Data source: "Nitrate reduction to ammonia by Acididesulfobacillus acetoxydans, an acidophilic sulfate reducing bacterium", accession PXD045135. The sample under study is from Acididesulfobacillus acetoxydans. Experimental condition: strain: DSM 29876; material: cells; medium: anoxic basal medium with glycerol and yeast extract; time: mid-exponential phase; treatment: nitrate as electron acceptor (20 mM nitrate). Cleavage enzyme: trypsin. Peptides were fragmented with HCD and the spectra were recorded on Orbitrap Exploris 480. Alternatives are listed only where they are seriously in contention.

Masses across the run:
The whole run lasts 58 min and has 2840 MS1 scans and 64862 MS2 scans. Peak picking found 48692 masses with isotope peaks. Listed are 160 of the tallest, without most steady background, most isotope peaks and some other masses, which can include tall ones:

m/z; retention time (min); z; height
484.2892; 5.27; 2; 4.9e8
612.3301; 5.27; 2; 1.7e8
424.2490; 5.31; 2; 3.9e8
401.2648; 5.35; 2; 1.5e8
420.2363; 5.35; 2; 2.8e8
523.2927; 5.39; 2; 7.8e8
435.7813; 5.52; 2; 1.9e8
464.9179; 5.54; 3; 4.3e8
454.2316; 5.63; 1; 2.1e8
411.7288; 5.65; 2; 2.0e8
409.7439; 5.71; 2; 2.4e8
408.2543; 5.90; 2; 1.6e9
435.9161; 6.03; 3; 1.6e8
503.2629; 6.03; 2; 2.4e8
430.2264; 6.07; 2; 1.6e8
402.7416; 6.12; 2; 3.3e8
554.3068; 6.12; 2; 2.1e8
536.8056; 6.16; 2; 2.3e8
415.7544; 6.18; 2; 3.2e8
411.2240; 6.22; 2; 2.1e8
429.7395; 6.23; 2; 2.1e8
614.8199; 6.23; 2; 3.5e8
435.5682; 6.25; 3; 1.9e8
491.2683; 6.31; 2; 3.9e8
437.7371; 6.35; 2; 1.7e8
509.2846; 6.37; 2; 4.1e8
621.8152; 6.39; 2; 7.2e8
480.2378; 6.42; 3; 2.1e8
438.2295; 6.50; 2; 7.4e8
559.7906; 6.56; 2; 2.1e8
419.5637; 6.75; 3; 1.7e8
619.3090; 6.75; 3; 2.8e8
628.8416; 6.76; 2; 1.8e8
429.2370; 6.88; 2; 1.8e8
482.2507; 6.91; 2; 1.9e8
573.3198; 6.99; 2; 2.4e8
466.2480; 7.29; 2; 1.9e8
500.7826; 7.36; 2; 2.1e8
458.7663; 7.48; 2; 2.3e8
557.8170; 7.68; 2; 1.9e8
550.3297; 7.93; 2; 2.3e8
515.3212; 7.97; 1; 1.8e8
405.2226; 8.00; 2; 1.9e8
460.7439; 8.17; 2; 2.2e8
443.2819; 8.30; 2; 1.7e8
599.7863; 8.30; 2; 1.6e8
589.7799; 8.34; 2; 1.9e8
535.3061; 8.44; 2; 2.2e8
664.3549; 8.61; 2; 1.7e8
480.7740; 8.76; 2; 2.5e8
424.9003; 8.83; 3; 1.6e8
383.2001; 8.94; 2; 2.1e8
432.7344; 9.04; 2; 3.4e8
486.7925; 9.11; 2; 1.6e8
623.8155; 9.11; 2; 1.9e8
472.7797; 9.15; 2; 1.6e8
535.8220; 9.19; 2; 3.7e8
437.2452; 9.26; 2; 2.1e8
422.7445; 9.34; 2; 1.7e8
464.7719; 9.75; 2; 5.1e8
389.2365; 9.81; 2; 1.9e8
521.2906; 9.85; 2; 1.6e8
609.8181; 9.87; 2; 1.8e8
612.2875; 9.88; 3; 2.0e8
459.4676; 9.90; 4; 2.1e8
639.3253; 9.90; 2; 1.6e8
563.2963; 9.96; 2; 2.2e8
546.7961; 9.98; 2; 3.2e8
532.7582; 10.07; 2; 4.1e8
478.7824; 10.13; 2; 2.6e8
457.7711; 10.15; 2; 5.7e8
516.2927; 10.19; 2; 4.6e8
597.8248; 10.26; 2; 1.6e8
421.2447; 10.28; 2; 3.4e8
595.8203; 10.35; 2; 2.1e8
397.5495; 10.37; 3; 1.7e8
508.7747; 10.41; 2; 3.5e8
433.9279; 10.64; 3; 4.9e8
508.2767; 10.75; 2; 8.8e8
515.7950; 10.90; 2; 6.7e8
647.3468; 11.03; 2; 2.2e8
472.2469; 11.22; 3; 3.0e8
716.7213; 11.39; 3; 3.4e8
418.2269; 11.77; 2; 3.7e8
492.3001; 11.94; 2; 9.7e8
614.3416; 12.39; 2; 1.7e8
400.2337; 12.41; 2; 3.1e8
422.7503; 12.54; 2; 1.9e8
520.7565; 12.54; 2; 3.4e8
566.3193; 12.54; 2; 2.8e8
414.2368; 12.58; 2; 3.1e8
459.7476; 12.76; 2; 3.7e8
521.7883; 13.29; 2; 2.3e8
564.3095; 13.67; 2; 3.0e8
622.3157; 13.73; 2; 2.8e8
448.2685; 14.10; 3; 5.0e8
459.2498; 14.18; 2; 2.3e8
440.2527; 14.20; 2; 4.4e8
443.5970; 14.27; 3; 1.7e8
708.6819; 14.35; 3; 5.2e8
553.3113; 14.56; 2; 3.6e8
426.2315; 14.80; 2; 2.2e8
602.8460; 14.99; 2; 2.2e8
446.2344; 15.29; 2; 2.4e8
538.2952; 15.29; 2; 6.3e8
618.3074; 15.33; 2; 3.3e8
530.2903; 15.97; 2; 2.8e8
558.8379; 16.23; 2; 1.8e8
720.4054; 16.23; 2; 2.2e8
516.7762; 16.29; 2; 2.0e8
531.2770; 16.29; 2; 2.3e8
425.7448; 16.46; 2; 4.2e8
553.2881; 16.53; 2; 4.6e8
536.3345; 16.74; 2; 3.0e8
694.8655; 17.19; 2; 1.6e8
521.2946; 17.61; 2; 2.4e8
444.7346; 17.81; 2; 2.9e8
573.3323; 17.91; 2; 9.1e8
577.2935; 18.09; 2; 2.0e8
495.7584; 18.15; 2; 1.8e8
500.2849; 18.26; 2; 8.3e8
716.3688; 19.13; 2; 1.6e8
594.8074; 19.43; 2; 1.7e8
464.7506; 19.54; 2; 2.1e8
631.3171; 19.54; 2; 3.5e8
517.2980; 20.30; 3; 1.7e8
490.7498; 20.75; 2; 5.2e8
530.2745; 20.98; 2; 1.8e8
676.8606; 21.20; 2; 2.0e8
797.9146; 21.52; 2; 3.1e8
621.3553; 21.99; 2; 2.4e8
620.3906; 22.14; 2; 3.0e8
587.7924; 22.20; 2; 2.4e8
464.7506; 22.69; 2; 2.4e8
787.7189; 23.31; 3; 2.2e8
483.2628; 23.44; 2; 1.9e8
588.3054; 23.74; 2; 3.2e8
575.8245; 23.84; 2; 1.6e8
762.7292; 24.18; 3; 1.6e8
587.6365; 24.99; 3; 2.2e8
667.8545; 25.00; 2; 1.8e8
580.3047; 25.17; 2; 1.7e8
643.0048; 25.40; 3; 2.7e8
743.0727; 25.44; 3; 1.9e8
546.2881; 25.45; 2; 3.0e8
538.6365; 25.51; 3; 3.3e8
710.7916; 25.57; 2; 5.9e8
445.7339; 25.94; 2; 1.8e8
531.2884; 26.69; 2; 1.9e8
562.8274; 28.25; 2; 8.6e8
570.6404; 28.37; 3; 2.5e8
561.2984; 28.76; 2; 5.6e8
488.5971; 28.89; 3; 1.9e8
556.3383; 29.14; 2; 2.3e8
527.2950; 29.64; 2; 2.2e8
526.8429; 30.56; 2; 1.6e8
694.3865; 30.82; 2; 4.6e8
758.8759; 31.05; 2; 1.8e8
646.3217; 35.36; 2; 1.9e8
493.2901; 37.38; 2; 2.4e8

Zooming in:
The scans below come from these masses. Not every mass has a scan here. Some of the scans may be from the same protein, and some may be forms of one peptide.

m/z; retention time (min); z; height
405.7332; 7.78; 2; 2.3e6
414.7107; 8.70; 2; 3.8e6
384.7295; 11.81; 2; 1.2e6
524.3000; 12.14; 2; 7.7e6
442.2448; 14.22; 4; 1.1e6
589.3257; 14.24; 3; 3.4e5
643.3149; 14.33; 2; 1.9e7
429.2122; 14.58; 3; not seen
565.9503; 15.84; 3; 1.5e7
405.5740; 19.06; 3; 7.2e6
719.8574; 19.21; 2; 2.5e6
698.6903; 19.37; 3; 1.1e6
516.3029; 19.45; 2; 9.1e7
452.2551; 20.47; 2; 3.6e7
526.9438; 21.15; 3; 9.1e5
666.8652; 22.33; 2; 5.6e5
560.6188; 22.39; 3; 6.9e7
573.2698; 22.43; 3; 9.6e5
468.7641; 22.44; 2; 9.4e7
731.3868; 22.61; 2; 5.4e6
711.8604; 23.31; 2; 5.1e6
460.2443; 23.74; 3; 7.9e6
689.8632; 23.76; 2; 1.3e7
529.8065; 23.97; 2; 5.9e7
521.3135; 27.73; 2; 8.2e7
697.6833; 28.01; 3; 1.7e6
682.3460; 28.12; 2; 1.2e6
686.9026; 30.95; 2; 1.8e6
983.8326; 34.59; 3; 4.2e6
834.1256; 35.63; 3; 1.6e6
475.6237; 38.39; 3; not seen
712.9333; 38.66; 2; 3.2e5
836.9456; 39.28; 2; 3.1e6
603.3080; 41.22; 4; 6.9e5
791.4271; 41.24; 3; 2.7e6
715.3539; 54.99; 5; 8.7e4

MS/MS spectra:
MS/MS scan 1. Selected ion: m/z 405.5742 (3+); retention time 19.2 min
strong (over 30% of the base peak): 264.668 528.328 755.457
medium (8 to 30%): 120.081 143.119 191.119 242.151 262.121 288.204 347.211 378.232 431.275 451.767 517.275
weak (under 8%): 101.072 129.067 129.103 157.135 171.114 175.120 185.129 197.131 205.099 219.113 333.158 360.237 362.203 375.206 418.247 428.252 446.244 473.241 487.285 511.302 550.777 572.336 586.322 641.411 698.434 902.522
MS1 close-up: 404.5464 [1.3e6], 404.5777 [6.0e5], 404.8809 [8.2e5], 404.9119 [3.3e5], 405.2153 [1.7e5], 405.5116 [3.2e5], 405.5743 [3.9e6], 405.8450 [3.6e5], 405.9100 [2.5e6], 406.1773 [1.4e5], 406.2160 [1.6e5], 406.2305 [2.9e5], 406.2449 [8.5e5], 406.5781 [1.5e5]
Assignments: 175.120 is y1, 360.237 is y3, 431.275 is y4, 528.328 is y5, 264.668 is y5^2+, 641.411 is y6, 698.434 is y7, 755.457 is y8, 378.232 is y8^2+, 902.522 is y9, 451.767 is y9^2+, 487.285 is y10^2+, 572.336 is y12^2+, 129.067 is b2, 242.151 is b3, 517.275 is b6, 511.302 is y5-NH3, 101.072 is a2, 143.119 is GL-CO internal, 157.135 is LA-CO internal, 171.114 is GL internal, 185.129 is LA internal, 191.119 is AF-CO internal, 205.099 is FG internal, 219.113 is AF internal, 262.121 is FGG internal, 333.158 is AFGG internal, 375.206 is FGGI internal, 120.081 is F immonium
Candidates:
1. AGLAFGGIPAGKR, 99%

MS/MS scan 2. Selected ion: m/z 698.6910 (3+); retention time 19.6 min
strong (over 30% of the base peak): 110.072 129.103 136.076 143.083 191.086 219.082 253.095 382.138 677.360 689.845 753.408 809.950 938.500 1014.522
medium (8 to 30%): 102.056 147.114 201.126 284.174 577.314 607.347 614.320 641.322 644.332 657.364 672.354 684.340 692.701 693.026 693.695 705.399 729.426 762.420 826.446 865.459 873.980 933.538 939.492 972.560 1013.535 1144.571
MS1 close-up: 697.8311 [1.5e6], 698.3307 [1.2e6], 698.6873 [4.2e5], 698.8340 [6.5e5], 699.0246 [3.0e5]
Assignments: 147.114 is y1, 729.426 is y7, 972.560 is y9, 607.347 is y12^2+, 753.408 is y14^2+, 809.950 is y15^2+, 873.980 is y16^2+, 938.500 is y17^2+, 219.082 is b2, 129.103 is y1-H2O, 826.446 is y8-H2O, 865.459 is y16-NH3^2+, 191.086 is a2, 693.026 is p-NH3^3+, 102.056 is E immonium, 136.076 is Y immonium
Candidates:
1. SMEQIYEGAIKDPAKQGTK, 90%

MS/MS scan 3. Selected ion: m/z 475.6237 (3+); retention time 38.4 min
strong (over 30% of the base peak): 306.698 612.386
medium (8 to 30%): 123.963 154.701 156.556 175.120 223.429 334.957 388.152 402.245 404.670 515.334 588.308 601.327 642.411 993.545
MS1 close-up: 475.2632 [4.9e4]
Assignments: 175.120 is y1, 402.245 is y3, 515.334 is y4, 612.386 is y5, 306.698 is y5^2+, 601.327 is b6
Candidates:
1. VTTLGELVPILNR, 90%

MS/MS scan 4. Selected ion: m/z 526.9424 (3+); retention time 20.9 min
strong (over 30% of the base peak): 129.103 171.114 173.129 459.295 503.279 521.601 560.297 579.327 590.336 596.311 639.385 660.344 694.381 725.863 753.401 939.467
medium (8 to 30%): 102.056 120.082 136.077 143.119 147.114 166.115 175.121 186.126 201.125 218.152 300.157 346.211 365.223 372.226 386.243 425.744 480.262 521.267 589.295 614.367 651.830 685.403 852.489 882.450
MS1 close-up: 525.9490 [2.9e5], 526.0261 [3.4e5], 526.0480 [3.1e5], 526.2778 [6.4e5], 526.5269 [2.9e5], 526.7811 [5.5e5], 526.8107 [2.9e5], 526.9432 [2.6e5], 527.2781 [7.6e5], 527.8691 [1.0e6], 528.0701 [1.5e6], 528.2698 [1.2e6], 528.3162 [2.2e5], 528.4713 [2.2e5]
Assignments: 175.121 is y1, 166.115 is y2^2+, 365.223 is y6^2+, 503.279 is y8^2+, 596.311 is y10^2+, 660.344 is y11^2+, 725.863 is y12^2+, 651.830 is y11-NH3^2+, 521.267 is p-NH3^3+, 102.056 is E immonium, 120.082 is F immonium, 521.601 is p-NH3^3+ iso1
Candidates:
1. KMQADFEGVLERR, 99%
Looks chimeric with: LGEYMLGAAK, 2+, precursor 526.78. Ions: 147.114 is y1, 171.114 is b2, 218.152 is y2, 300.157 is b3, 346.211 is y4, 459.295 is y5, 590.336 is y6, 753.401 is y7, 882.450 is y8, 939.467 is y9

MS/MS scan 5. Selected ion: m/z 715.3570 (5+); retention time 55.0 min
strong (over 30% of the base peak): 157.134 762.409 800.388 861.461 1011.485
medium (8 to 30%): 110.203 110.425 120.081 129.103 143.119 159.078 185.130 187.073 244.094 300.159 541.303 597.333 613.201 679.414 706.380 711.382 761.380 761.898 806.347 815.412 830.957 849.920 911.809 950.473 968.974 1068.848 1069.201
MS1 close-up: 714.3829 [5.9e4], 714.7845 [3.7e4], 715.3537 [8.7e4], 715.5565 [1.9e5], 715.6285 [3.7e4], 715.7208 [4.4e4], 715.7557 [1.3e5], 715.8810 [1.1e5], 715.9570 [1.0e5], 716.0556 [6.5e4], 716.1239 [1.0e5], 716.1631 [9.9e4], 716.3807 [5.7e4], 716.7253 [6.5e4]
Assignments: 762.409 is y6, 861.461 is y7, 800.388 is y14^2+, 849.920 is y15^2+, 1011.485 is y27^3+, 185.130 is b2, 300.159 is b3, 541.303 is b6, 129.103 is y1-H2O, 157.134 is a2, 159.078 is GT internal, 187.073 is DA internal, 244.094 is DAG internal, 120.081 is F immonium
Candidates:
1. AIDAGLGEDFIDKIADETVGTTAEQIVPFLEEK with a potassium ion in place of a proton (+37.956 Da); the site is not settled, 40%

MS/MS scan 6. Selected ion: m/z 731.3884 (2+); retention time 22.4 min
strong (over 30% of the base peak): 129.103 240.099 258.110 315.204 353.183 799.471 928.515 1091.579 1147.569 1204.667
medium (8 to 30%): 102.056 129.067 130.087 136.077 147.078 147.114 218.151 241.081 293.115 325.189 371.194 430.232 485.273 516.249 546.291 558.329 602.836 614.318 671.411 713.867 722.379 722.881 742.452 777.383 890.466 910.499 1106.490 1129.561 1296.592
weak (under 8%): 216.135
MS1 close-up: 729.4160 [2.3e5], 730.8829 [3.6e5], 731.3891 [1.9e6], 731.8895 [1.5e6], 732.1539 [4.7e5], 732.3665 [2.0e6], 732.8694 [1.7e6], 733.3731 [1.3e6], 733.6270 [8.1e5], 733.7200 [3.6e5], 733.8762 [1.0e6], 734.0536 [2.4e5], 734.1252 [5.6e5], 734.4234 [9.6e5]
Assignments: 147.114 is y1, 218.151 is y2, 315.204 is y3, 430.232 is y4, 558.329 is y5, 671.411 is y6, 742.452 is y7, 799.471 is y8, 928.515 is y9, 1091.579 is y10, 546.291 is y10^2+, 1204.667 is y11, 602.836 is y11^2+, 258.110 is b2, 371.194 is b3, 1147.569 is b10, 129.103 is y1-H2O, 130.087 is y1-NH3, 910.499 is y9-H2O, 240.099 is b2-H2O, 241.081 is b2-NH3, 353.183 is b3-H2O, 516.249 is b4-H2O, 1129.561 is b10-H2O, 102.056 is a1, 722.379 is p-H2O^2+, 129.067 is GA internal, 293.115 is YE internal, 136.077 is Y immonium, 722.881 is p-H2O^2+ iso1
Candidates:
1. EQIYEGAIKDPAK, 99%

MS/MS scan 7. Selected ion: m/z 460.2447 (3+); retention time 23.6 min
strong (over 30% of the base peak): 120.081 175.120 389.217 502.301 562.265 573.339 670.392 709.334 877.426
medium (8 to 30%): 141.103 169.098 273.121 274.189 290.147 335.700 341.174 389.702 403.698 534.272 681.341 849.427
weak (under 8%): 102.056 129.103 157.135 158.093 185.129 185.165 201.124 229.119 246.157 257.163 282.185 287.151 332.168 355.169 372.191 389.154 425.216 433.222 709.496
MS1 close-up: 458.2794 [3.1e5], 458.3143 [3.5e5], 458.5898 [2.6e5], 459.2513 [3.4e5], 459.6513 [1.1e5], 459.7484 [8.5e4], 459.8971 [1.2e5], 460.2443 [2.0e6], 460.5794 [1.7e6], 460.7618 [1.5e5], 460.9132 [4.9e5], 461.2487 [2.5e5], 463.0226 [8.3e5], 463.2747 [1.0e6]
Assignments: 175.120 is y1, 290.147 is y2, 389.217 is y3, 502.301 is y4, 573.339 is y5, 670.392 is y6, 335.700 is y6^2+, 433.222 is b3, 562.265 is b4, 709.334 is b5, 355.169 is b5^2+, 403.698 is b6^2+, 877.426 is b7, 158.093 is y1-NH3, 273.121 is y2-NH3, 372.191 is y3-NH3, 287.151 is b2-NH3, 534.272 is a4, 681.341 is a5, 849.427 is a7, 141.103 is PA-CO internal, 157.135 is AI-CO internal, 169.098 is PA internal, 185.129 is AI internal, 282.185 is PAI internal, 102.056 is E immonium, 120.081 is F immonium
Candidates:
1. FREEFPAIVDR, 99%

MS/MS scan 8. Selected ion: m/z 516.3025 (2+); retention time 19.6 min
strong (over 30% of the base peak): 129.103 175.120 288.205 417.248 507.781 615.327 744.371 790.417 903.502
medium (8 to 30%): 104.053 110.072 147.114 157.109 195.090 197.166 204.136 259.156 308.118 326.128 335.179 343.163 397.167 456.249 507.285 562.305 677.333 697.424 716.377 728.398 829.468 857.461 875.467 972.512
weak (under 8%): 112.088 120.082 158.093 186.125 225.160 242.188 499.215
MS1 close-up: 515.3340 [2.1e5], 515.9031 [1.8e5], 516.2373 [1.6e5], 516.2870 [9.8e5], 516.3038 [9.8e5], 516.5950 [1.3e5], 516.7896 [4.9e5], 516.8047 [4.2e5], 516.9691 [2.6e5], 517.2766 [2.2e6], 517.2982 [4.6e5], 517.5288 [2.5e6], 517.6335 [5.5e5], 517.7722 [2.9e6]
Assignments: 147.114 is y1, 204.136 is y2, 335.179 is y3, 562.305 is y5, 677.333 is y6, 790.417 is y7, 903.502 is y8, 242.188 is b2, 697.424 is b6, 129.103 is y1-H2O, 186.125 is y2-H2O, 225.160 is b2-NH3, 343.163 is IDN internal, 456.249 is LIDN internal, 104.053 is M immonium
Candidates:
1. KLIDNLMGK, 99%
Looks chimeric with: RFPVDELR, 2+, precursor 516.29. Ions: 175.120 is y1, 288.205 is y2, 417.248 is y3, 615.327 is b5, 728.398 is y6, 744.371 is b6, 857.461 is b7, 875.467 is y7

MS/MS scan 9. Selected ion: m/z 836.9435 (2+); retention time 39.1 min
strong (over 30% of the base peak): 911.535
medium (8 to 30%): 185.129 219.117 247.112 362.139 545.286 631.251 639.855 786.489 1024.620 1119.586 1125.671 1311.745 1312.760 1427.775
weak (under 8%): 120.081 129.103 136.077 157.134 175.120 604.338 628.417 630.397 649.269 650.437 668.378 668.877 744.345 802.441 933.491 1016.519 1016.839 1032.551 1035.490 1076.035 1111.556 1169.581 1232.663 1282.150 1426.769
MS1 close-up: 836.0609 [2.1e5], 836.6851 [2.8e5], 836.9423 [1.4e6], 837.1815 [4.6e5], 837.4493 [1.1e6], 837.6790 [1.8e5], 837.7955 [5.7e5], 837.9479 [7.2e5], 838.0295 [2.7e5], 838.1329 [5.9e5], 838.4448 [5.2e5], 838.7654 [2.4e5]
Assignments: 175.120 is y1, 628.417 is y6, 911.535 is y9, 1024.620 is y10, 1125.671 is y11, 1311.745 is y12, 1426.769 is y13, 247.112 is b2, 362.139 is b3, 649.269 is b5, 631.251 is b5-H2O, 744.345 is b6-H2O, 219.117 is a2, 1312.760 is y12 iso1, 1427.775 is y13 iso1
Candidates:
1. M(ox)VDWTIPGEAVILGR, 99%
Looks chimeric with: RLPGLLSGGNQNALSDMGVAALSLR, 3+, precursor 837.46. Ions: 630.397 is y6, 650.437 is b6, 786.489 is y8, 1032.551 is y10, 1119.586 is y11

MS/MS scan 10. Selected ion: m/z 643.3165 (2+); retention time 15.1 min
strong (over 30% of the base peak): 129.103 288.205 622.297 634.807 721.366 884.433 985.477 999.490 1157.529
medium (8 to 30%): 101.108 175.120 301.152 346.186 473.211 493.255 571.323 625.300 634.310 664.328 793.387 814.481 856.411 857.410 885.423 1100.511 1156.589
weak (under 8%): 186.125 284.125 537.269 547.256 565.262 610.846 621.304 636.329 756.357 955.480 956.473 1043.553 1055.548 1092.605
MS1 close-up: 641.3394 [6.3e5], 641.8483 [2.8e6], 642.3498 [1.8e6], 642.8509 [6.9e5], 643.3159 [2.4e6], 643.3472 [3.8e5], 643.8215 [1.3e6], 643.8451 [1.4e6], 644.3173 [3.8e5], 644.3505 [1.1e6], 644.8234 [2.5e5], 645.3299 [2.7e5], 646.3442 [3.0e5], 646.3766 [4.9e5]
Assignments: 175.120 is y1, 346.186 is y4, 493.255 is y5, 622.297 is y6, 721.366 is y7, 884.433 is y8, 985.477 is y9, 1100.511 is y10, 1157.529 is y11, 186.125 is b2, 301.152 is b3, 565.262 is b5, 664.328 is b6, 284.125 is b3-NH3, 547.256 is b5-H2O, 101.108 is a1, 537.269 is a5, 634.310 is p-H2O^2+, 634.807 is p-NH3^2+
Candidates:
1. KGDTYVEFGGGR, 99%
Looks chimeric with: SRNDQVALDLR, 2+, precursor 643.85. Ions: 288.205 is y2, 473.211 is b4, 814.481 is y7, 999.490 is b9, 1043.553 is y9

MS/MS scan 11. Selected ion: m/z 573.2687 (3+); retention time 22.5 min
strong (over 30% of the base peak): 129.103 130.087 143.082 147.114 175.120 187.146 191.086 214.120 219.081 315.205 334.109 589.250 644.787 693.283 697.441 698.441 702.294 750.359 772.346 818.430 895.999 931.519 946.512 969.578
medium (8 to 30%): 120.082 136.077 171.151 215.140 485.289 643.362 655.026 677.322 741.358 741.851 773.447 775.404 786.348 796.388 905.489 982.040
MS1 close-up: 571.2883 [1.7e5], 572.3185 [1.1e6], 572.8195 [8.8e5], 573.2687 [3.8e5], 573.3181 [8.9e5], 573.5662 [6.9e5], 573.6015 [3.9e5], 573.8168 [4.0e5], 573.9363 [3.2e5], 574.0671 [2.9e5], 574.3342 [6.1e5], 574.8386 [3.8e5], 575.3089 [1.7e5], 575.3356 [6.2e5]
Assignments: 147.114 is y1, 315.205 is y3, 750.359 is y13^2+, 219.081 is b2, 644.787 is b11^2+, 702.294 is b12^2+, 786.348 is b14^2+, 129.103 is y1-H2O, 130.087 is y1-NH3, 677.322 is y12-NH3^2+, 741.358 is y13-H2O^2+, 741.851 is y13-NH3^2+, 191.086 is a2, 136.077 is Y immonium
Candidates:
1. SMEQIYEGAIKDPAK with a calcium ion in place of two protons (+37.947 Da); the site is not settled, 40%

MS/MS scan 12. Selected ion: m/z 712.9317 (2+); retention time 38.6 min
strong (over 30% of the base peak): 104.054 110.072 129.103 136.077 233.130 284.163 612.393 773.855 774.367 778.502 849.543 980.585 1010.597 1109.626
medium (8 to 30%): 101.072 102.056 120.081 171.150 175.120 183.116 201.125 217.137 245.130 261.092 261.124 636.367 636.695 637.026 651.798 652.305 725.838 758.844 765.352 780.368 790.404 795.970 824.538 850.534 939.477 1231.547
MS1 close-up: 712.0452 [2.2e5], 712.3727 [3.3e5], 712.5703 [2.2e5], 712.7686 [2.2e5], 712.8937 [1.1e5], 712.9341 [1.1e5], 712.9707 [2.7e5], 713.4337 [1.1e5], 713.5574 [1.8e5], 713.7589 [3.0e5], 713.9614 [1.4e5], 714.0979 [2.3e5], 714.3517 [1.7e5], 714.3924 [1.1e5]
Assignments: 175.120 is y1, 612.393 is y5, 824.538 is y7, 1010.597 is y9, 201.125 is b2, 183.116 is b2-H2O, 284.163 is b3-H2O, 102.056 is E immonium
Candidates:
1. VTTLGELVPILNR, 90%

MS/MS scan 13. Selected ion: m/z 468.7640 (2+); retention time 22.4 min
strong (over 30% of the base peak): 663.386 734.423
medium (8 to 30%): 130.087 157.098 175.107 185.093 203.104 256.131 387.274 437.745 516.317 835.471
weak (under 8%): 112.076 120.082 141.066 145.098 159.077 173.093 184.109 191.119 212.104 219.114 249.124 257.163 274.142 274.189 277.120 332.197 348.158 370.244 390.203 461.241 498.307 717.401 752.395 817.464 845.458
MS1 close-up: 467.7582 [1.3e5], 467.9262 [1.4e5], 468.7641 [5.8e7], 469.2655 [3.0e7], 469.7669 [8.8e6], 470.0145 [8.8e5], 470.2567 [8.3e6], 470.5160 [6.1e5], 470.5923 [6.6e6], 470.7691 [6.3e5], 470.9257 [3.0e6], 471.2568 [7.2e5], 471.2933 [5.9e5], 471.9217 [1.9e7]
Assignments: 274.189 is y2, 387.274 is y3, 516.317 is y4, 663.386 is y5, 332.197 is y5^2+, 734.423 is y6, 835.471 is y7, 203.104 is b2, 274.142 is b3, 257.163 is y2-NH3, 370.244 is y3-NH3, 498.307 is y4-H2O, 717.401 is y6-NH3, 817.464 is y7-H2O, 185.093 is b2-H2O, 256.131 is b3-H2O, 175.107 is a2, 145.098 is TA-CO internal, 173.093 is TA internal, 191.119 is AF-CO internal, 219.114 is AF internal, 249.124 is FE-CO internal, 277.120 is FE internal, 348.158 is AFE internal, 390.203 is FEL internal, 461.241 is AFEL internal, 120.082 is F immonium
Candidates:
1. TTAFELVR, 99%

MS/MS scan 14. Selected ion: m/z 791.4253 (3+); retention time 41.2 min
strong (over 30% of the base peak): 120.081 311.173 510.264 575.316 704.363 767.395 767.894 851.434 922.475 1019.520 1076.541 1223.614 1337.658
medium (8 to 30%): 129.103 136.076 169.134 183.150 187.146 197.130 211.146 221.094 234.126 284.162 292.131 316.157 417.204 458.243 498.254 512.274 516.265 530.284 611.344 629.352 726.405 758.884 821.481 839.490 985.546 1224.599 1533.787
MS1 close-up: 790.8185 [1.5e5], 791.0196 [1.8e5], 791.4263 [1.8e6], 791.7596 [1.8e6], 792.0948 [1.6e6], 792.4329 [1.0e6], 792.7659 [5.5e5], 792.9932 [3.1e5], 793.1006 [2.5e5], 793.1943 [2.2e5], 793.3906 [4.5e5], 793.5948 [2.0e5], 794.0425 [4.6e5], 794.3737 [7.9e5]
Assignments: 575.316 is y5, 704.363 is y6, 851.434 is y7, 922.475 is y8, 1019.520 is y9, 510.264 is y9^2+, 1076.541 is y10, 1223.614 is y11, 1337.658 is y12, 1533.787 is y14, 767.395 is y14^2+, 530.284 is b5, 629.352 is b6, 726.405 is b7, 839.490 is b8, 758.884 is y14-NH3^2+, 197.130 is b2-H2O, 284.162 is b3-H2O, 512.274 is b5-H2O, 611.344 is b6-H2O, 821.481 is b8-H2O, 187.146 is a2, 183.150 is PI-CO internal, 211.146 is PI internal, 311.173 is PVN internal, 458.243 is PVNF internal, 120.081 is F immonium, 767.894 is y14^2+ iso1
Candidates:
1. LTSVEVPIPVNFGPAFEGETIR, 99%

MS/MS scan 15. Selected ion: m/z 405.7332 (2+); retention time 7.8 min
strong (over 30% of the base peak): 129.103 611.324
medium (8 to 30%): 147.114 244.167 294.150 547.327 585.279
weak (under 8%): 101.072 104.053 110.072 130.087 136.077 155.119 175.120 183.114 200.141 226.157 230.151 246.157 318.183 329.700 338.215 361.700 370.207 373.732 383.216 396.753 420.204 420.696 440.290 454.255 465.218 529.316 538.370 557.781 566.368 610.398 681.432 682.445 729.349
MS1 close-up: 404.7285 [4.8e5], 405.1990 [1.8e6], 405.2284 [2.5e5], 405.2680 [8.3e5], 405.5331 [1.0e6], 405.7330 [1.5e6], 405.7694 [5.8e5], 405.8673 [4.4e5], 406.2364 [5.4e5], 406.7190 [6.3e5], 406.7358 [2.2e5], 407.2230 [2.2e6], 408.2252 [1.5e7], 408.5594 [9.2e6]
Assignments: 147.114 is y1, 294.150 is y2, 611.324 is y5, 200.141 is b2, 129.103 is y1-H2O, 130.087 is y1-NH3, 230.151 is y2-CH4SO, 547.327 is y5-CH4SO, 361.700 is y6-NH3^2+, 183.114 is b2-NH3, 373.732 is p-CH4SO^2+, 318.183 is GFL internal, 465.218 is GFLM(ox) internal, 104.053 is M immonium
Candidates:
1. AKGFLM(ox)K, 99%
Looks chimeric with: KAGIPVPK, 2+, precursor 405.27. Ions: 244.167 is y2, 440.290 is y4, 566.368 is b6, 610.398 is y6, 681.432 is y7

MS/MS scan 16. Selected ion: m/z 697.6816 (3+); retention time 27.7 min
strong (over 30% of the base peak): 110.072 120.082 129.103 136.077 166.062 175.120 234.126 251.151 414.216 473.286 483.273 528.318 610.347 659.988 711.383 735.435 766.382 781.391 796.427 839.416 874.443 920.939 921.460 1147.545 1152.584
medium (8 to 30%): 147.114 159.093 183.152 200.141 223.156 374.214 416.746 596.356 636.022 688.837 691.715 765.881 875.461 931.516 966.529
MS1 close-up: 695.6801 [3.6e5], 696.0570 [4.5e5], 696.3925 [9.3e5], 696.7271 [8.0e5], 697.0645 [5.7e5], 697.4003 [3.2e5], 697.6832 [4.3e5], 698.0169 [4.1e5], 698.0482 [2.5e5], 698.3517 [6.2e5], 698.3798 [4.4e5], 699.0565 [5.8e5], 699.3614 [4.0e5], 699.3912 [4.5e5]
Assignments: 175.120 is y1, 374.214 is y3, 473.286 is y4, 610.347 is y5, 796.427 is y6, 966.529 is y8, 1152.584 is y10, 765.881 is y13^2+, 839.416 is y14^2+, 920.939 is y15^2+, 659.988 is y16^3+, 251.151 is b2, 414.216 is b3, 223.156 is a2, 110.072 is H immonium, 120.082 is F immonium, 136.077 is Y immonium, 159.093 is W immonium, 766.382 is y13^2+ iso1
Candidates:
1. IHYFTNYGEGIWHVAQR, 99%
Looks chimeric with: KVHAWIPIDGTYDLGPGPR, 3+, precursor 698.04. Ions: 483.273 is y5, 596.356 is y6, 711.383 is y7, 735.435 is b6, 874.443 is y8, 1147.545 is y11

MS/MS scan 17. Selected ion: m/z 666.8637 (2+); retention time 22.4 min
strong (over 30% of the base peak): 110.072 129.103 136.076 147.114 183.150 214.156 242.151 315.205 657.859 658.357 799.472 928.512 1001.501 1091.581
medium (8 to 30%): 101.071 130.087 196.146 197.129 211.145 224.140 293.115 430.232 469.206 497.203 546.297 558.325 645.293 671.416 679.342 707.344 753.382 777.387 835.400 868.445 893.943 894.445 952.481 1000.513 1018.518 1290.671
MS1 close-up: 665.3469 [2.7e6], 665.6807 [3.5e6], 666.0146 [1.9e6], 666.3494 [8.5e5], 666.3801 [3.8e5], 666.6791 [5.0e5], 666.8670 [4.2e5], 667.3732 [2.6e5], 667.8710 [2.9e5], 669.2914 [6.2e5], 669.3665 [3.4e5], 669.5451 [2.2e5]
Against scan 6, this peptide measures about 129.05 Da lighter. The peaks in common include that scan's y3, y4, y5, y6, y8, y9, y10 and y10^2+. Shifted by that mass: scan 6's b3 to 242.151 (b2 here), b10 to 1018.518 (b9 here).
Assignments: 147.114 is y1, 315.205 is y3, 430.232 is y4, 558.325 is y5, 671.416 is y6, 799.472 is y8, 928.512 is y9, 1091.581 is y10, 546.297 is y10^2+, 242.151 is b2, 1018.518 is b9, 129.103 is y1-H2O, 130.087 is y1-NH3, 224.140 is b2-H2O, 645.293 is b6-NH3, 1000.513 is b9-H2O, 1001.501 is b9-NH3, 101.071 is a1, 214.156 is a2, 657.859 is p-H2O^2+, 658.357 is p-NH3^2+, 293.115 is YE internal, 136.076 is Y immonium
Candidates:
1. QIYEGAIKDPAK, 99%

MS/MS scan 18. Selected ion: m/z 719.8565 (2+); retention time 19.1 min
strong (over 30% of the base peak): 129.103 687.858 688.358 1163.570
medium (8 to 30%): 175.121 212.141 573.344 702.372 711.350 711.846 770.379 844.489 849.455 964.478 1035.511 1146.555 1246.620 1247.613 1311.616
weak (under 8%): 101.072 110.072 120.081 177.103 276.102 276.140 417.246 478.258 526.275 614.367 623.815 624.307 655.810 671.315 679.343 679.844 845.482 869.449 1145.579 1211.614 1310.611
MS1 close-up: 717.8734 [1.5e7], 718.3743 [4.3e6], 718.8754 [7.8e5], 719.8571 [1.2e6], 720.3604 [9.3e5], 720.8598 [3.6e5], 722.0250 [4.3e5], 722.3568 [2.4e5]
Assignments: 175.121 is y1, 417.246 is y3, 573.344 is y5, 702.372 is y6, 849.455 is y7, 964.478 is y8, 1035.511 is y9, 1163.570 is y10, 1310.611 is y11, 655.810 is y11^2+, 276.140 is b2, 1145.579 is y10-H2O, 1146.555 is y10-NH3, 1246.620 is y11-CH4SO, 212.141 is b2-CH4SO, 687.858 is p-CH4SO^2+, 711.350 is p-NH3^2+, 101.072 is Q immonium, 120.081 is F immonium, 688.358 is p-CH4SO^2+ iso1, 711.846 is p-NH3^2+ iso1, 1247.613 is y11-CH4SO iso1, 1311.616 is y11 iso1
Candidates:
1. KM(ox)QADFEGVLER, 99%

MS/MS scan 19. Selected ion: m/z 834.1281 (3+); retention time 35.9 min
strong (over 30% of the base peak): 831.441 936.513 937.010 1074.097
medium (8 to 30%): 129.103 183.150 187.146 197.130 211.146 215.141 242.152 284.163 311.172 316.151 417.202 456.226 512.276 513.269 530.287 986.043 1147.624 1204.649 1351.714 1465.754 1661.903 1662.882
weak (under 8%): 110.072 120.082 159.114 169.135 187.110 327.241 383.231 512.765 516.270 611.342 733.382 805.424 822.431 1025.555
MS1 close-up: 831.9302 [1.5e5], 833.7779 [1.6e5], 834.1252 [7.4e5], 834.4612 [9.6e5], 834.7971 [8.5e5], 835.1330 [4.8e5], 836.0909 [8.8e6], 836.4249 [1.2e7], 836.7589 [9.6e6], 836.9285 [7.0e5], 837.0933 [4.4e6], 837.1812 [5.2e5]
Compared with scan 14, this peptide measures about 128.11 Da heavier. The peaks in common include that scan's b5. Moved by the same mass, divided by the ion's charge: scan 14's y9 to 1147.624 (y10 here), y10 to 1204.649 (y11 here), y11 to 1351.714 (y12 here), y12 to 1465.754 (y13 here), y14^2+ to 831.441 (y15^2+ here).
Assignments: 1147.624 is y10, 1204.649 is y11, 1351.714 is y12, 1465.754 is y13, 733.382 is y13^2+, 831.441 is y15^2+, 936.513 is y17^2+, 986.043 is y18^2+, 215.141 is b2, 530.287 is b5, 129.103 is y1-H2O, 822.431 is y15-H2O^2+, 197.130 is b2-H2O, 284.163 is b3-H2O, 383.231 is b4-H2O, 512.276 is b5-H2O, 611.342 is b6-H2O, 187.146 is a2, 159.114 is SV-CO internal, 183.150 is PI-CO internal, 187.110 is SV internal, 211.146 is PI internal, 311.172 is PVN internal, 316.151 is SVE internal, 417.202 is TSVE internal, 120.082 is F immonium, 937.010 is y17^2+ iso1
Candidates:
1. LTSVEVPIPVNFGPAFEGETIRK, 90%

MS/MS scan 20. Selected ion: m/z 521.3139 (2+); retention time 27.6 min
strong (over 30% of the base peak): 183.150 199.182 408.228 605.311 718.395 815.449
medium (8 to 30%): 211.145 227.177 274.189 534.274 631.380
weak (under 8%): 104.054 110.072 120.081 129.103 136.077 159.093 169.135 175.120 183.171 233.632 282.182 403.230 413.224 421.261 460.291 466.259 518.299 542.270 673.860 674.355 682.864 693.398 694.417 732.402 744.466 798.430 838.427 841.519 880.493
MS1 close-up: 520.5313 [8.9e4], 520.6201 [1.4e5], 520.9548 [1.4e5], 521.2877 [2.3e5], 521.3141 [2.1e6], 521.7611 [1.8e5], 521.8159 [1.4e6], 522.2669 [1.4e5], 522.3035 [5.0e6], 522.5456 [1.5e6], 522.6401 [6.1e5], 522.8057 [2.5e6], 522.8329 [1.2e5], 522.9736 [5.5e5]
Assignments: 175.120 is y1, 274.189 is y2, 403.230 is y3, 534.274 is y4, 605.311 is y5, 718.395 is y6, 815.449 is y7, 408.228 is y7^2+, 227.177 is b2, 798.430 is y7-NH3, 199.182 is a2, 183.150 is IP-CO internal, 211.145 is IP internal, 282.182 is PLA internal, 542.270 is PLAME internal, 104.054 is M immonium
Candidates:
1. LIPLAMEVR, 99%
Looks chimeric with: MAPILTELR, 2+, precursor 522.30. Ions: 413.224 is b4, 518.299 is y4, 631.380 is y5, 744.466 is y6, 841.519 is y7

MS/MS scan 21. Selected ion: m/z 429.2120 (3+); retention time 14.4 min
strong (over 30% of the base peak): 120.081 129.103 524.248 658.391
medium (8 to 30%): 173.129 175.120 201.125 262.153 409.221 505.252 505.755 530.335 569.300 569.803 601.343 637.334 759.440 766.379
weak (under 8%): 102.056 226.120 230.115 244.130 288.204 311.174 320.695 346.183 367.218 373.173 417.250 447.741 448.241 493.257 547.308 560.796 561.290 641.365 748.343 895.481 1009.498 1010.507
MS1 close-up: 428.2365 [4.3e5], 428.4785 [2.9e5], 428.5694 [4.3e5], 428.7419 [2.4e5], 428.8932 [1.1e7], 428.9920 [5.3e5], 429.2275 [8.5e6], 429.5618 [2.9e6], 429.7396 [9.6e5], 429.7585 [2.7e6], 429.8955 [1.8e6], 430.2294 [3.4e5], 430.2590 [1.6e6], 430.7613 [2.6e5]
The same neutral mass as scan 10, in a different charge state. Shared peaks include that scan's y1, y4 and y5.
Assignments: 175.120 is y1, 346.183 is y4, 493.257 is y5, 102.056 is E immonium, 120.081 is F immonium
Candidates:
1. KGDTYVEFGGGR, 90%
Looks chimeric with: FKDKELDFSR, 3+, precursor 428.89. Ions: 262.153 is y2, 409.221 is y3, 524.248 is y4, 637.334 is y5, 766.379 is y6, 1009.498 is y8

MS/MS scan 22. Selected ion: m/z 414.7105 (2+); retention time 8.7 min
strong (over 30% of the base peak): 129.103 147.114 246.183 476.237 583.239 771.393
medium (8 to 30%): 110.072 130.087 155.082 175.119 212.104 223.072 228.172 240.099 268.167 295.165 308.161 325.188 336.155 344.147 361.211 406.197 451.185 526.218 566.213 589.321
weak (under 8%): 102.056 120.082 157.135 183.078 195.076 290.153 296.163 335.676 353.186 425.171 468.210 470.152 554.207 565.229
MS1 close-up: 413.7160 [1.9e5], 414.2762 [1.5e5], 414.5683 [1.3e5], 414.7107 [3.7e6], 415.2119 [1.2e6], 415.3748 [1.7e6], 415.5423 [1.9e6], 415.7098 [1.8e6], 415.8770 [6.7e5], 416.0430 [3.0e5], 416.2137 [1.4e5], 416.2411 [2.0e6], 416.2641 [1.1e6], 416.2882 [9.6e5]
Assignments: 147.114 is y1, 246.183 is y2, 361.211 is y3, 476.237 is y4, 589.321 is y5, 295.165 is y5^2+, 771.393 is y7, 240.099 is b3, 353.186 is b4, 468.210 is b5, 583.239 is b6, 129.103 is y1-H2O, 130.087 is y1-NH3, 228.172 is y2-H2O, 565.229 is b6-H2O, 212.104 is a3, 325.188 is a4, 406.197 is p-NH3^2+, 155.082 is E(-h2o)A-CO internal, 183.078 is E(-h2o)A internal, 296.163 is E(-h2o)AI internal, 344.147 is IDD internal
Candidates:
1. GE(-h2o)AIDDVK, 85%

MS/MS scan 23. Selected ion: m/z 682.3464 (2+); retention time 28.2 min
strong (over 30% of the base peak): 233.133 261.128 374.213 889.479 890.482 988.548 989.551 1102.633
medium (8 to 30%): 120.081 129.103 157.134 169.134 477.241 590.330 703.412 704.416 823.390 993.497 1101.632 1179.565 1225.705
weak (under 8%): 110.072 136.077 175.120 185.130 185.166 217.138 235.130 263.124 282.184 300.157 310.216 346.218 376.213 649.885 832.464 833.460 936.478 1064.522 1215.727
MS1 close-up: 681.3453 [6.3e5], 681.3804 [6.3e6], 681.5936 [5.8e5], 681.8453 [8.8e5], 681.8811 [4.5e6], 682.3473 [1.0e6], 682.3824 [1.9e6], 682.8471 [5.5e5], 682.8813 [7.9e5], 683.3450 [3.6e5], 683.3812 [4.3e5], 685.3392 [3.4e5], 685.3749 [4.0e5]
Assignments: 823.390 is y7, 936.478 is y8, 993.497 is y9, 1064.522 is y10, 1179.565 is y11, 185.130 is b2, 300.157 is b3, 129.103 is y1-H2O, 157.134 is a2, 120.081 is F immonium
Candidates:
1. AIDAGLGEDFIDK, 90%

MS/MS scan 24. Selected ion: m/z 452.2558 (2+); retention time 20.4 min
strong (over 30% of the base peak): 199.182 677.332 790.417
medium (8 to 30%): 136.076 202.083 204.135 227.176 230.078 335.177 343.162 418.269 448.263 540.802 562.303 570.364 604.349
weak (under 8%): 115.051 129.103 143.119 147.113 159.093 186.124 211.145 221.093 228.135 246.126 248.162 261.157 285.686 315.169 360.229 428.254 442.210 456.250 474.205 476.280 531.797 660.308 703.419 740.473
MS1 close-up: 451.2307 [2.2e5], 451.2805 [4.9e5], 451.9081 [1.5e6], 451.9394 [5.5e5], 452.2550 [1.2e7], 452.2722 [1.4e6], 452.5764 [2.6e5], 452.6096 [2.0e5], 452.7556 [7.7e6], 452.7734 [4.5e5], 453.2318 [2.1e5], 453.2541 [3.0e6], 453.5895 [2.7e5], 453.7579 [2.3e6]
Compared with scan 8, this peptide measures about 128.09 Da lighter. Recurring here: scan 8's y1, y2, y3, y5, y6 and y7.
Assignments: 147.113 is y1, 204.135 is y2, 335.177 is y3, 448.263 is y4, 562.303 is y5, 677.332 is y6, 790.417 is y7, 227.176 is b2, 456.250 is b4, 129.103 is y1-H2O, 186.124 is y2-H2O, 660.308 is y6-NH3, 199.182 is a2, 428.254 is a4, 202.083 is DN-CO internal, 228.135 is NL internal, 230.078 is DN internal, 343.162 is IDN internal, 474.205 is DNLM internal
Candidates:
1. LIDNLMGK, 99%

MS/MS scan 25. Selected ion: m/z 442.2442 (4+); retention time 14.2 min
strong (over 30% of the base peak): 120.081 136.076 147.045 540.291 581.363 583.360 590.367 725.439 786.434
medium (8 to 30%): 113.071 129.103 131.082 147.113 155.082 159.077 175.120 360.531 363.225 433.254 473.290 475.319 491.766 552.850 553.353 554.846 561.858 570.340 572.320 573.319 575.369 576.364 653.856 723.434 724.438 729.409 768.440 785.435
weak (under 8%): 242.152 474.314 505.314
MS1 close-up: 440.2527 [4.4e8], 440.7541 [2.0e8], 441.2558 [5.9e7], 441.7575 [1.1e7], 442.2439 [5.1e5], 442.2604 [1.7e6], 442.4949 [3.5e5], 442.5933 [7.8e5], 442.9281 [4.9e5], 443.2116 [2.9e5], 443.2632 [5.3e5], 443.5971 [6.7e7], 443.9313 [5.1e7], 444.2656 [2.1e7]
Relative to scan 1, the neutral mass is about 551.25 Da heavier. Recurring here: scan 1's b3 and y1. Moved by the same mass, divided by the ion's charge: scan 1's y5^2+ to 540.291 (y9^2+ here), y8^2+ to 653.856 (y12^2+ here).
Assignments: 175.120 is y1, 491.766 is y8^2+, 540.291 is y9^2+, 360.531 is y9^3+, 653.856 is y12^2+, 242.152 is b3, 120.081 is F immonium
Candidates:
1. AGLAFGGIPAGKREEHR, 90%

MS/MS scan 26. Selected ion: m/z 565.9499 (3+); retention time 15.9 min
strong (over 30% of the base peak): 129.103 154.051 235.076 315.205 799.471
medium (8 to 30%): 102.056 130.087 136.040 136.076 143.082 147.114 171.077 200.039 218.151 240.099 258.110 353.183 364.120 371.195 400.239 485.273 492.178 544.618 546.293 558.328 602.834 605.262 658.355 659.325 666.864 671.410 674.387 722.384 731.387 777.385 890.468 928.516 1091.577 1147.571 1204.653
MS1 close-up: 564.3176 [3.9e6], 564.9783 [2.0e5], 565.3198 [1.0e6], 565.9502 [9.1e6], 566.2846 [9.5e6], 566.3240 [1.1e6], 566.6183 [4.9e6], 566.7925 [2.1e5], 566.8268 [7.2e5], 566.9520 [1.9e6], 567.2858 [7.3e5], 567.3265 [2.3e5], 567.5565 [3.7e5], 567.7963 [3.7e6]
Compared with scan 6, this peptide measures about 234.07 Da heavier. Shared peaks include scan 6's y5, y6, y8, y9, y10, y10^2+, y11 and y11^2+. Moved by the same mass: that scan's b2 to 492.178 (b4 here), b3 to 605.262 (b5 here).
Assignments: 147.114 is y1, 218.151 is y2, 315.205 is y3, 558.328 is y5, 671.410 is y6, 799.471 is y8, 400.239 is y8^2+, 928.516 is y9, 1091.577 is y10, 546.293 is y10^2+, 1204.653 is y11, 602.834 is y11^2+, 666.864 is y12^2+, 731.387 is y13^2+, 235.076 is b2, 364.120 is b3, 492.178 is b4, 605.262 is b5, 129.103 is y1-H2O, 130.087 is y1-NH3, 658.355 is y12-NH3^2+, 722.384 is y13-H2O^2+, 171.077 is b2-CH4SO, 544.618 is p-CH4SO^3+, 240.099 is EQ-H2O internal, 258.110 is EQ internal, 353.183 is EQI-H2O internal, 371.195 is EQI internal, 102.056 is E immonium, 136.076 is Y immonium
Candidates:
1. SM(ox)EQIYEGAIKDPAK, 99%

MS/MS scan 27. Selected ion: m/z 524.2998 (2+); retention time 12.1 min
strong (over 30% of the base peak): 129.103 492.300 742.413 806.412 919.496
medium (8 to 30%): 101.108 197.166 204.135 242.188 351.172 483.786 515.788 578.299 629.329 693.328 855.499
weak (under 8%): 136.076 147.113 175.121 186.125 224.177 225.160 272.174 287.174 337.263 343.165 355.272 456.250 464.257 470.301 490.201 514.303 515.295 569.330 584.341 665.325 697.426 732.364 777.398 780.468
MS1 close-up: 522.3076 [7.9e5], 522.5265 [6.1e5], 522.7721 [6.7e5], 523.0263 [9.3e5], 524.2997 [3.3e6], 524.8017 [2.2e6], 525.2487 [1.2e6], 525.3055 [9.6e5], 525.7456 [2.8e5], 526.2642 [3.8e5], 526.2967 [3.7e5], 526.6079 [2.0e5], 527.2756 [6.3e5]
Relative to scan 8, the neutral mass is about 15.99 Da heavier. Shared peaks include scan 8's b2, b6, y1 and y2. Moved by the same mass: scan 8's y3 to 351.172, y5 to 578.299, y6 to 693.328, y7 to 806.412, y8 to 919.496.
Assignments: 147.113 is y1, 204.135 is y2, 351.172 is y3, 464.257 is y4, 578.299 is y5, 693.328 is y6, 806.412 is y7, 919.496 is y8, 242.188 is b2, 355.272 is b3, 470.301 is b4, 584.341 is b5, 697.426 is b6, 129.103 is y1-H2O, 186.125 is y2-H2O, 287.174 is y3-CH4SO, 514.303 is y5-CH4SO, 629.329 is y6-CH4SO, 742.413 is y7-CH4SO, 855.499 is y8-CH4SO, 224.177 is b2-H2O, 225.160 is b2-NH3, 337.263 is b3-H2O, 780.468 is b7-CH4SO, 101.108 is a1, 492.300 is p-CH4SO^2+, 515.295 is p-H2O^2+, 515.788 is p-NH3^2+, 343.165 is IDN internal, 456.250 is LIDN internal, 490.201 is DNLM(ox) internal
Candidates:
1. KLIDNLM(ox)GK, 99%

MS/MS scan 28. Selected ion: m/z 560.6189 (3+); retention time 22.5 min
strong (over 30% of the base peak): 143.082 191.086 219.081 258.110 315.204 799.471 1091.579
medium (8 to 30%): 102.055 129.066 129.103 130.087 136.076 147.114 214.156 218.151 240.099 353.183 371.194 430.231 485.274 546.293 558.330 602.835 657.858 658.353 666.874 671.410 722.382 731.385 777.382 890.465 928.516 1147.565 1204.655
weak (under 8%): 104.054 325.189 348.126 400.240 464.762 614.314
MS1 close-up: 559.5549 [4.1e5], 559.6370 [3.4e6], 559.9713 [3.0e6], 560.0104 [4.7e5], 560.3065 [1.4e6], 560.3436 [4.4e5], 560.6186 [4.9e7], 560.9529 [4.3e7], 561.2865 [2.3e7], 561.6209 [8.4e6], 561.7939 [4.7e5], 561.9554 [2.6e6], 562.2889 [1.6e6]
Against scan 26, this peptide measures about 15.99 Da lighter. Shared peaks include that scan's y8, y8^2+, y9, y10, y10^2+, y11, y11^2+ and y13^2+. Shifted by that mass: that scan's b2 to 219.081, b3 to 348.126.
Assignments: 147.114 is y1, 218.151 is y2, 315.204 is y3, 430.231 is y4, 558.330 is y5, 671.410 is y6, 799.471 is y8, 400.240 is y8^2+, 928.516 is y9, 464.762 is y9^2+, 1091.579 is y10, 546.293 is y10^2+, 1204.655 is y11, 602.835 is y11^2+, 731.385 is y13^2+, 219.081 is b2, 348.126 is b3, 129.103 is y1-H2O, 130.087 is y1-NH3, 657.858 is y12-H2O^2+, 658.353 is y12-NH3^2+, 722.382 is y13-H2O^2+, 191.086 is a2, 129.066 is GA internal, 240.099 is EQ-H2O internal, 258.110 is EQ internal, 353.183 is EQI-H2O internal, 371.194 is EQI internal, 102.055 is E immonium, 104.054 is M immonium, 136.076 is Y immonium
Candidates:
1. SMEQIYEGAIKDPAK, 99%

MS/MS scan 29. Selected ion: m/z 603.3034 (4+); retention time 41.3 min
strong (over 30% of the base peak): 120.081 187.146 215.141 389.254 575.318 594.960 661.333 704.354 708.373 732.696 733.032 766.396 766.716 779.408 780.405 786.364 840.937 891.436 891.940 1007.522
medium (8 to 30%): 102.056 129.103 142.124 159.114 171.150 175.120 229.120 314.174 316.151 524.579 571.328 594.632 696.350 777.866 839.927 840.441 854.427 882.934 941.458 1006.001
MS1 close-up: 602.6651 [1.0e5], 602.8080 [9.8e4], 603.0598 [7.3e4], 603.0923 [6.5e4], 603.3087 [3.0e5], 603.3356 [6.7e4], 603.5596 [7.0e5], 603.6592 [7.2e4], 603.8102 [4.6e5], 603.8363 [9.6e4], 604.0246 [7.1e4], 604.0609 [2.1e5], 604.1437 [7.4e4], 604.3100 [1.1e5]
Assignments: 175.120 is y1, 389.254 is y3, 575.318 is y5, 786.364 is y14^2+, 891.436 is y16^2+, 215.141 is b2, 187.146 is a2, 316.151 is SVE internal, 102.056 is E immonium, 120.081 is F immonium, 891.940 is y16^2+ iso1
Candidates:
1. LTSVEVPIPVNFGPAFEGETIR + a calcium ion in place of two protons (+37.947 Da) (site open), 40%

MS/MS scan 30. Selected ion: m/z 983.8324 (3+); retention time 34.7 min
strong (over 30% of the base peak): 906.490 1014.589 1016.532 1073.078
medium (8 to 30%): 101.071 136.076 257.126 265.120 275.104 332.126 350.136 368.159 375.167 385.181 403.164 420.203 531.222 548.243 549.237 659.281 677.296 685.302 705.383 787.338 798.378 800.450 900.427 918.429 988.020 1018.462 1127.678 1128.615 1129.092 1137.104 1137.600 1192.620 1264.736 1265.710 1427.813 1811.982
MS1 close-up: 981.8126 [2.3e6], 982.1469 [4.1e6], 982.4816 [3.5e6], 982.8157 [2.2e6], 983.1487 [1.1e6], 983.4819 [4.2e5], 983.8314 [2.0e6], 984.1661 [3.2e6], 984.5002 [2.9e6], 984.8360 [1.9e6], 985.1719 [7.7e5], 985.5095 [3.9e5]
Assignments: 705.383 is y7, 1014.589 is y10, 1127.678 is y11, 1264.736 is y12, 1427.813 is y13, 800.450 is y15^2+, 1811.982 is y17, 906.490 is y17^2+, 988.020 is y18^2+, 1016.532 is y19^2+, 1073.078 is y20^2+, 1137.104 is y21^2+, 350.136 is b3, 549.237 is b5, 677.296 is b6, 918.429 is b8, 1192.620 is y22-NH3^2+, 275.104 is b2-H2O, 332.126 is b3-H2O, 403.164 is b4-H2O, 531.222 is b5-H2O, 659.281 is b6-H2O, 787.338 is b7-H2O, 900.427 is b8-H2O, 265.120 is a2, 257.126 is QQ internal, 548.243 is PDTAY internal, 685.302 is PDTAYH internal, 101.071 is Q immonium, 136.076 is Y immonium, 1137.600 is y21^2+ iso1
Candidates:
1. EYGAQQQIGYPDTAYHLPVITALSGEK, 99%

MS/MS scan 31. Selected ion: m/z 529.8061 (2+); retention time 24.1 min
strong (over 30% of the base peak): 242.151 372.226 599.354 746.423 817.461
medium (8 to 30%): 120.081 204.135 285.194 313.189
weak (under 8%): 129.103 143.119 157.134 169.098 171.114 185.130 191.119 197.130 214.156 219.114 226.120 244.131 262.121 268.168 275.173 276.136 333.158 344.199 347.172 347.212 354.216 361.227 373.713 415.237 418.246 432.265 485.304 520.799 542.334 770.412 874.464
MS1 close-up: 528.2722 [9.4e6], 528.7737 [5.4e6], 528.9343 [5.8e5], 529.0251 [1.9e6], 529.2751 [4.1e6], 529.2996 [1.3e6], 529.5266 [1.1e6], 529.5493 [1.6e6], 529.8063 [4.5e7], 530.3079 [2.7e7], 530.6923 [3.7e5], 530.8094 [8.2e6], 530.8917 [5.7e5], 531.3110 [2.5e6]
Compared with scan 1, the neutral mass is about 156.10 Da lighter. Shared peaks include that scan's b3. Moved by the same mass: scan 1's y3 to 204.135 (y2 here), y4 to 275.173 (y3 here), y5 to 372.226 (y4 here), y7 to 542.334 (y6 here), y8 to 599.354 (y7 here).
Assignments: 204.135 is y2, 275.173 is y3, 372.226 is y4, 542.334 is y6, 599.354 is y7, 746.423 is y8, 373.713 is y8^2+, 817.461 is y9, 242.151 is b3, 313.189 is b4, 129.103 is y1-H2O, 354.216 is y4-H2O, 214.156 is a3, 285.194 is a4, 520.799 is p-H2O^2+, 143.119 is GL-CO internal, 157.134 is LA-CO internal, 169.098 is PA internal, 171.114 is GL internal, 185.130 is LA internal, 191.119 is AF-CO internal, 219.114 is AF internal, 226.120 is PAG internal, 262.121 is FGG internal, 268.168 is GIP internal, 276.136 is AFG internal, 333.158 is AFGG internal, 120.081 is F immonium
Candidates:
1. AGLAFGGIPAGK, 99%

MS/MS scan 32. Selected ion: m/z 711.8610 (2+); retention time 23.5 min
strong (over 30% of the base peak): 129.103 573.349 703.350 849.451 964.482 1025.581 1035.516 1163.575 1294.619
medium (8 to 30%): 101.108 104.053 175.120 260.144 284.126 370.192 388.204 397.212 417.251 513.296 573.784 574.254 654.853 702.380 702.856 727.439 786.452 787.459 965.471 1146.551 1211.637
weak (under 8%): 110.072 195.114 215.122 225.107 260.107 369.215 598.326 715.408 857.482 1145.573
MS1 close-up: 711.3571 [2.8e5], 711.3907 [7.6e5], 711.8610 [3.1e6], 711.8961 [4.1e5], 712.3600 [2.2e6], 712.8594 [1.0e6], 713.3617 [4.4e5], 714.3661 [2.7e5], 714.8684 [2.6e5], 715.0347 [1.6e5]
Against scan 18, the neutral mass is about 15.99 Da lighter. Shared peaks include scan 18's y1, y3, y6, y7, y8, y9 and y10. Moved by the same mass: scan 18's b2 to 260.144, y11 to 1294.619.
Assignments: 175.120 is y1, 417.251 is y3, 702.380 is y6, 849.451 is y7, 964.482 is y8, 1035.516 is y9, 1163.575 is y10, 1294.619 is y11, 260.144 is b2, 388.204 is b3, 1145.573 is y10-H2O, 1146.551 is y10-NH3, 573.784 is y10-NH3^2+, 370.192 is b3-H2O, 101.108 is a1, 702.856 is p-H2O^2+, 703.350 is p-NH3^2+, 260.107 is MQ internal, 104.053 is M immonium
Candidates:
1. KMQADFEGVLER, 99%
Looks chimeric with: IPGEPAAAAQELVR, 2+, precursor 711.39. Ions: 397.212 is b4, 715.408 is y6, 786.452 is y7, 1025.581 is y10, 1211.637 is y12

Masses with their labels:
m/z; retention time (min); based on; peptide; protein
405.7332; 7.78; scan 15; AKGFLM(ox)K; CO-methylating acetyl-CoA synthase (A0A8S0WGF2)
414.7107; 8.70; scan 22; GE(-h2o)AIDDVK; CO-methylating acetyl-CoA synthase (A0A8S0WGF2)
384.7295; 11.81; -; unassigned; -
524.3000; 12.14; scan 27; KLIDNLM(ox)GK; CO-methylating acetyl-CoA synthase (A0A8S0WGF2)
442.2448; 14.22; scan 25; AGLAFGGIPAGKREEHR; CO-methylating acetyl-CoA synthase (A0A8S0WGF2)
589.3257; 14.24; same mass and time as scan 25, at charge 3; AGLAFGGIPAGKREEHR; CO-methylating acetyl-CoA synthase (A0A8S0WGF2)
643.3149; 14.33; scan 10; KGDTYVEFGGGR; CO-methylating acetyl-CoA synthase (A0A8S0WGF2)
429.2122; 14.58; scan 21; KGDTYVEFGGGR; CO-methylating acetyl-CoA synthase (A0A8S0WGF2)
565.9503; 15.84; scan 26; SM(ox)EQIYEGAIKDPAK; CO-methylating acetyl-CoA synthase (A0A8S0WGF2)
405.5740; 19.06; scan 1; AGLAFGGIPAGKR; CO-methylating acetyl-CoA synthase (A0A8S0WGF2)
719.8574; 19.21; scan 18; KM(ox)QADFEGVLER; CO-methylating acetyl-CoA synthase (A0A8S0WGF2)
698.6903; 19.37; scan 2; SMEQIYEGAIKDPAKQGTK; CO-methylating acetyl-CoA synthase (A0A8S0WGF2)
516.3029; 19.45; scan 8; KLIDNLMGK; CO-methylating acetyl-CoA synthase (A0A8S0WGF2)
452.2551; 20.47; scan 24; LIDNLMGK; CO-methylating acetyl-CoA synthase (A0A8S0WGF2)
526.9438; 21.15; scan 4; KMQADFEGVLERR; CO-methylating acetyl-CoA synthase (A0A8S0WGF2)
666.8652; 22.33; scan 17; QIYEGAIKDPAK; CO-methylating acetyl-CoA synthase (A0A8S0WGF2)
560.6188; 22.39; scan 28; SMEQIYEGAIKDPAK; CO-methylating acetyl-CoA synthase (A0A8S0WGF2)
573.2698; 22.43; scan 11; SMEQIYEGAIKDPAK and a calcium ion in place of two protons (+37.947 Da), position not fixed by the fragments (only a guess); CO-methylating acetyl-CoA synthase (A0A8S0WGF2), if the peptide is right
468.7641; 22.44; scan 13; TTAFELVR; CO-methylating acetyl-CoA synthase (A0A8S0WGF2)
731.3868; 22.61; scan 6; EQIYEGAIKDPAK; CO-methylating acetyl-CoA synthase (A0A8S0WGF2)
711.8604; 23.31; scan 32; KMQADFEGVLER; CO-methylating acetyl-CoA synthase (A0A8S0WGF2)
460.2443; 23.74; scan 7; FREEFPAIVDR; CO-methylating acetyl-CoA synthase (A0A8S0WGF2)
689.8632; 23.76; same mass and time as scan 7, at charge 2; FREEFPAIVDR; CO-methylating acetyl-CoA synthase (A0A8S0WGF2)
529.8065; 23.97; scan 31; AGLAFGGIPAGK; CO-methylating acetyl-CoA synthase (A0A8S0WGF2)
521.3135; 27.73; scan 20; LIPLAMEVR; CO-methylating acetyl-CoA synthase (A0A8S0WGF2)
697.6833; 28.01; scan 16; IHYFTNYGEGIWHVAQR; CO-methylating acetyl-CoA synthase (A0A8S0WGF2)
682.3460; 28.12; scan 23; AIDAGLGEDFIDK; CO-methylating acetyl-CoA synthase (A0A8S0WGF2)
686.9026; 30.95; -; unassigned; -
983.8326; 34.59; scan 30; EYGAQQQIGYPDTAYHLPVITALSGEK; CO-methylating acetyl-CoA synthase (A0A8S0WGF2)
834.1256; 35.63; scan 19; LTSVEVPIPVNFGPAFEGETIRK; CO-methylating acetyl-CoA synthase (A0A8S0WGF2)
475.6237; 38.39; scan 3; VTTLGELVPILNR; CO-methylating acetyl-CoA synthase (A0A8S0WGF2)
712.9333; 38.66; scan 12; VTTLGELVPILNR; CO-methylating acetyl-CoA synthase (A0A8S0WGF2)
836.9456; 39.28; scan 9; M(ox)VDWTIPGEAVILGR; CO-methylating acetyl-CoA synthase (A0A8S0WGF2)
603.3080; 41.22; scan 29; LTSVEVPIPVNFGPAFEGETIR plus a calcium ion in place of two protons (+37.947 Da), site not determined (only a guess); CO-methylating acetyl-CoA synthase (A0A8S0WGF2), if the peptide is right
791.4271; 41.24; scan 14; LTSVEVPIPVNFGPAFEGETIR; CO-methylating acetyl-CoA synthase (A0A8S0WGF2)
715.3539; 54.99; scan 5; AIDAGLGEDFIDKIADETVGTTAEQIVPFLEEK with a potassium ion in place of a proton (+37.956 Da) (unlocalised) (only a guess); CO-methylating acetyl-CoA synthase (A0A8S0WGF2), if the peptide is right

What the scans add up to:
- Scans 1, 2, 3, 4, 6, 7, 8, 9, 10, 12, 13, 14, 15, 16, 17, 18, 19, 20, 21, 22, 23, 24, 25, 26, 27, 28, 30, 31 and 32: 24 peptides of CO-methylating acetyl-CoA synthase (DEACI_1304, A0A8S0WGF2). These scans cover residues 2-20, 46-85, 145-159, 168-176, 222-238, 298-306, 310-351, 391-420, 433-439, 449-459, 551-558 and 683-695 of its 726 residues. Scans 5, 11 and 29 may belong here too.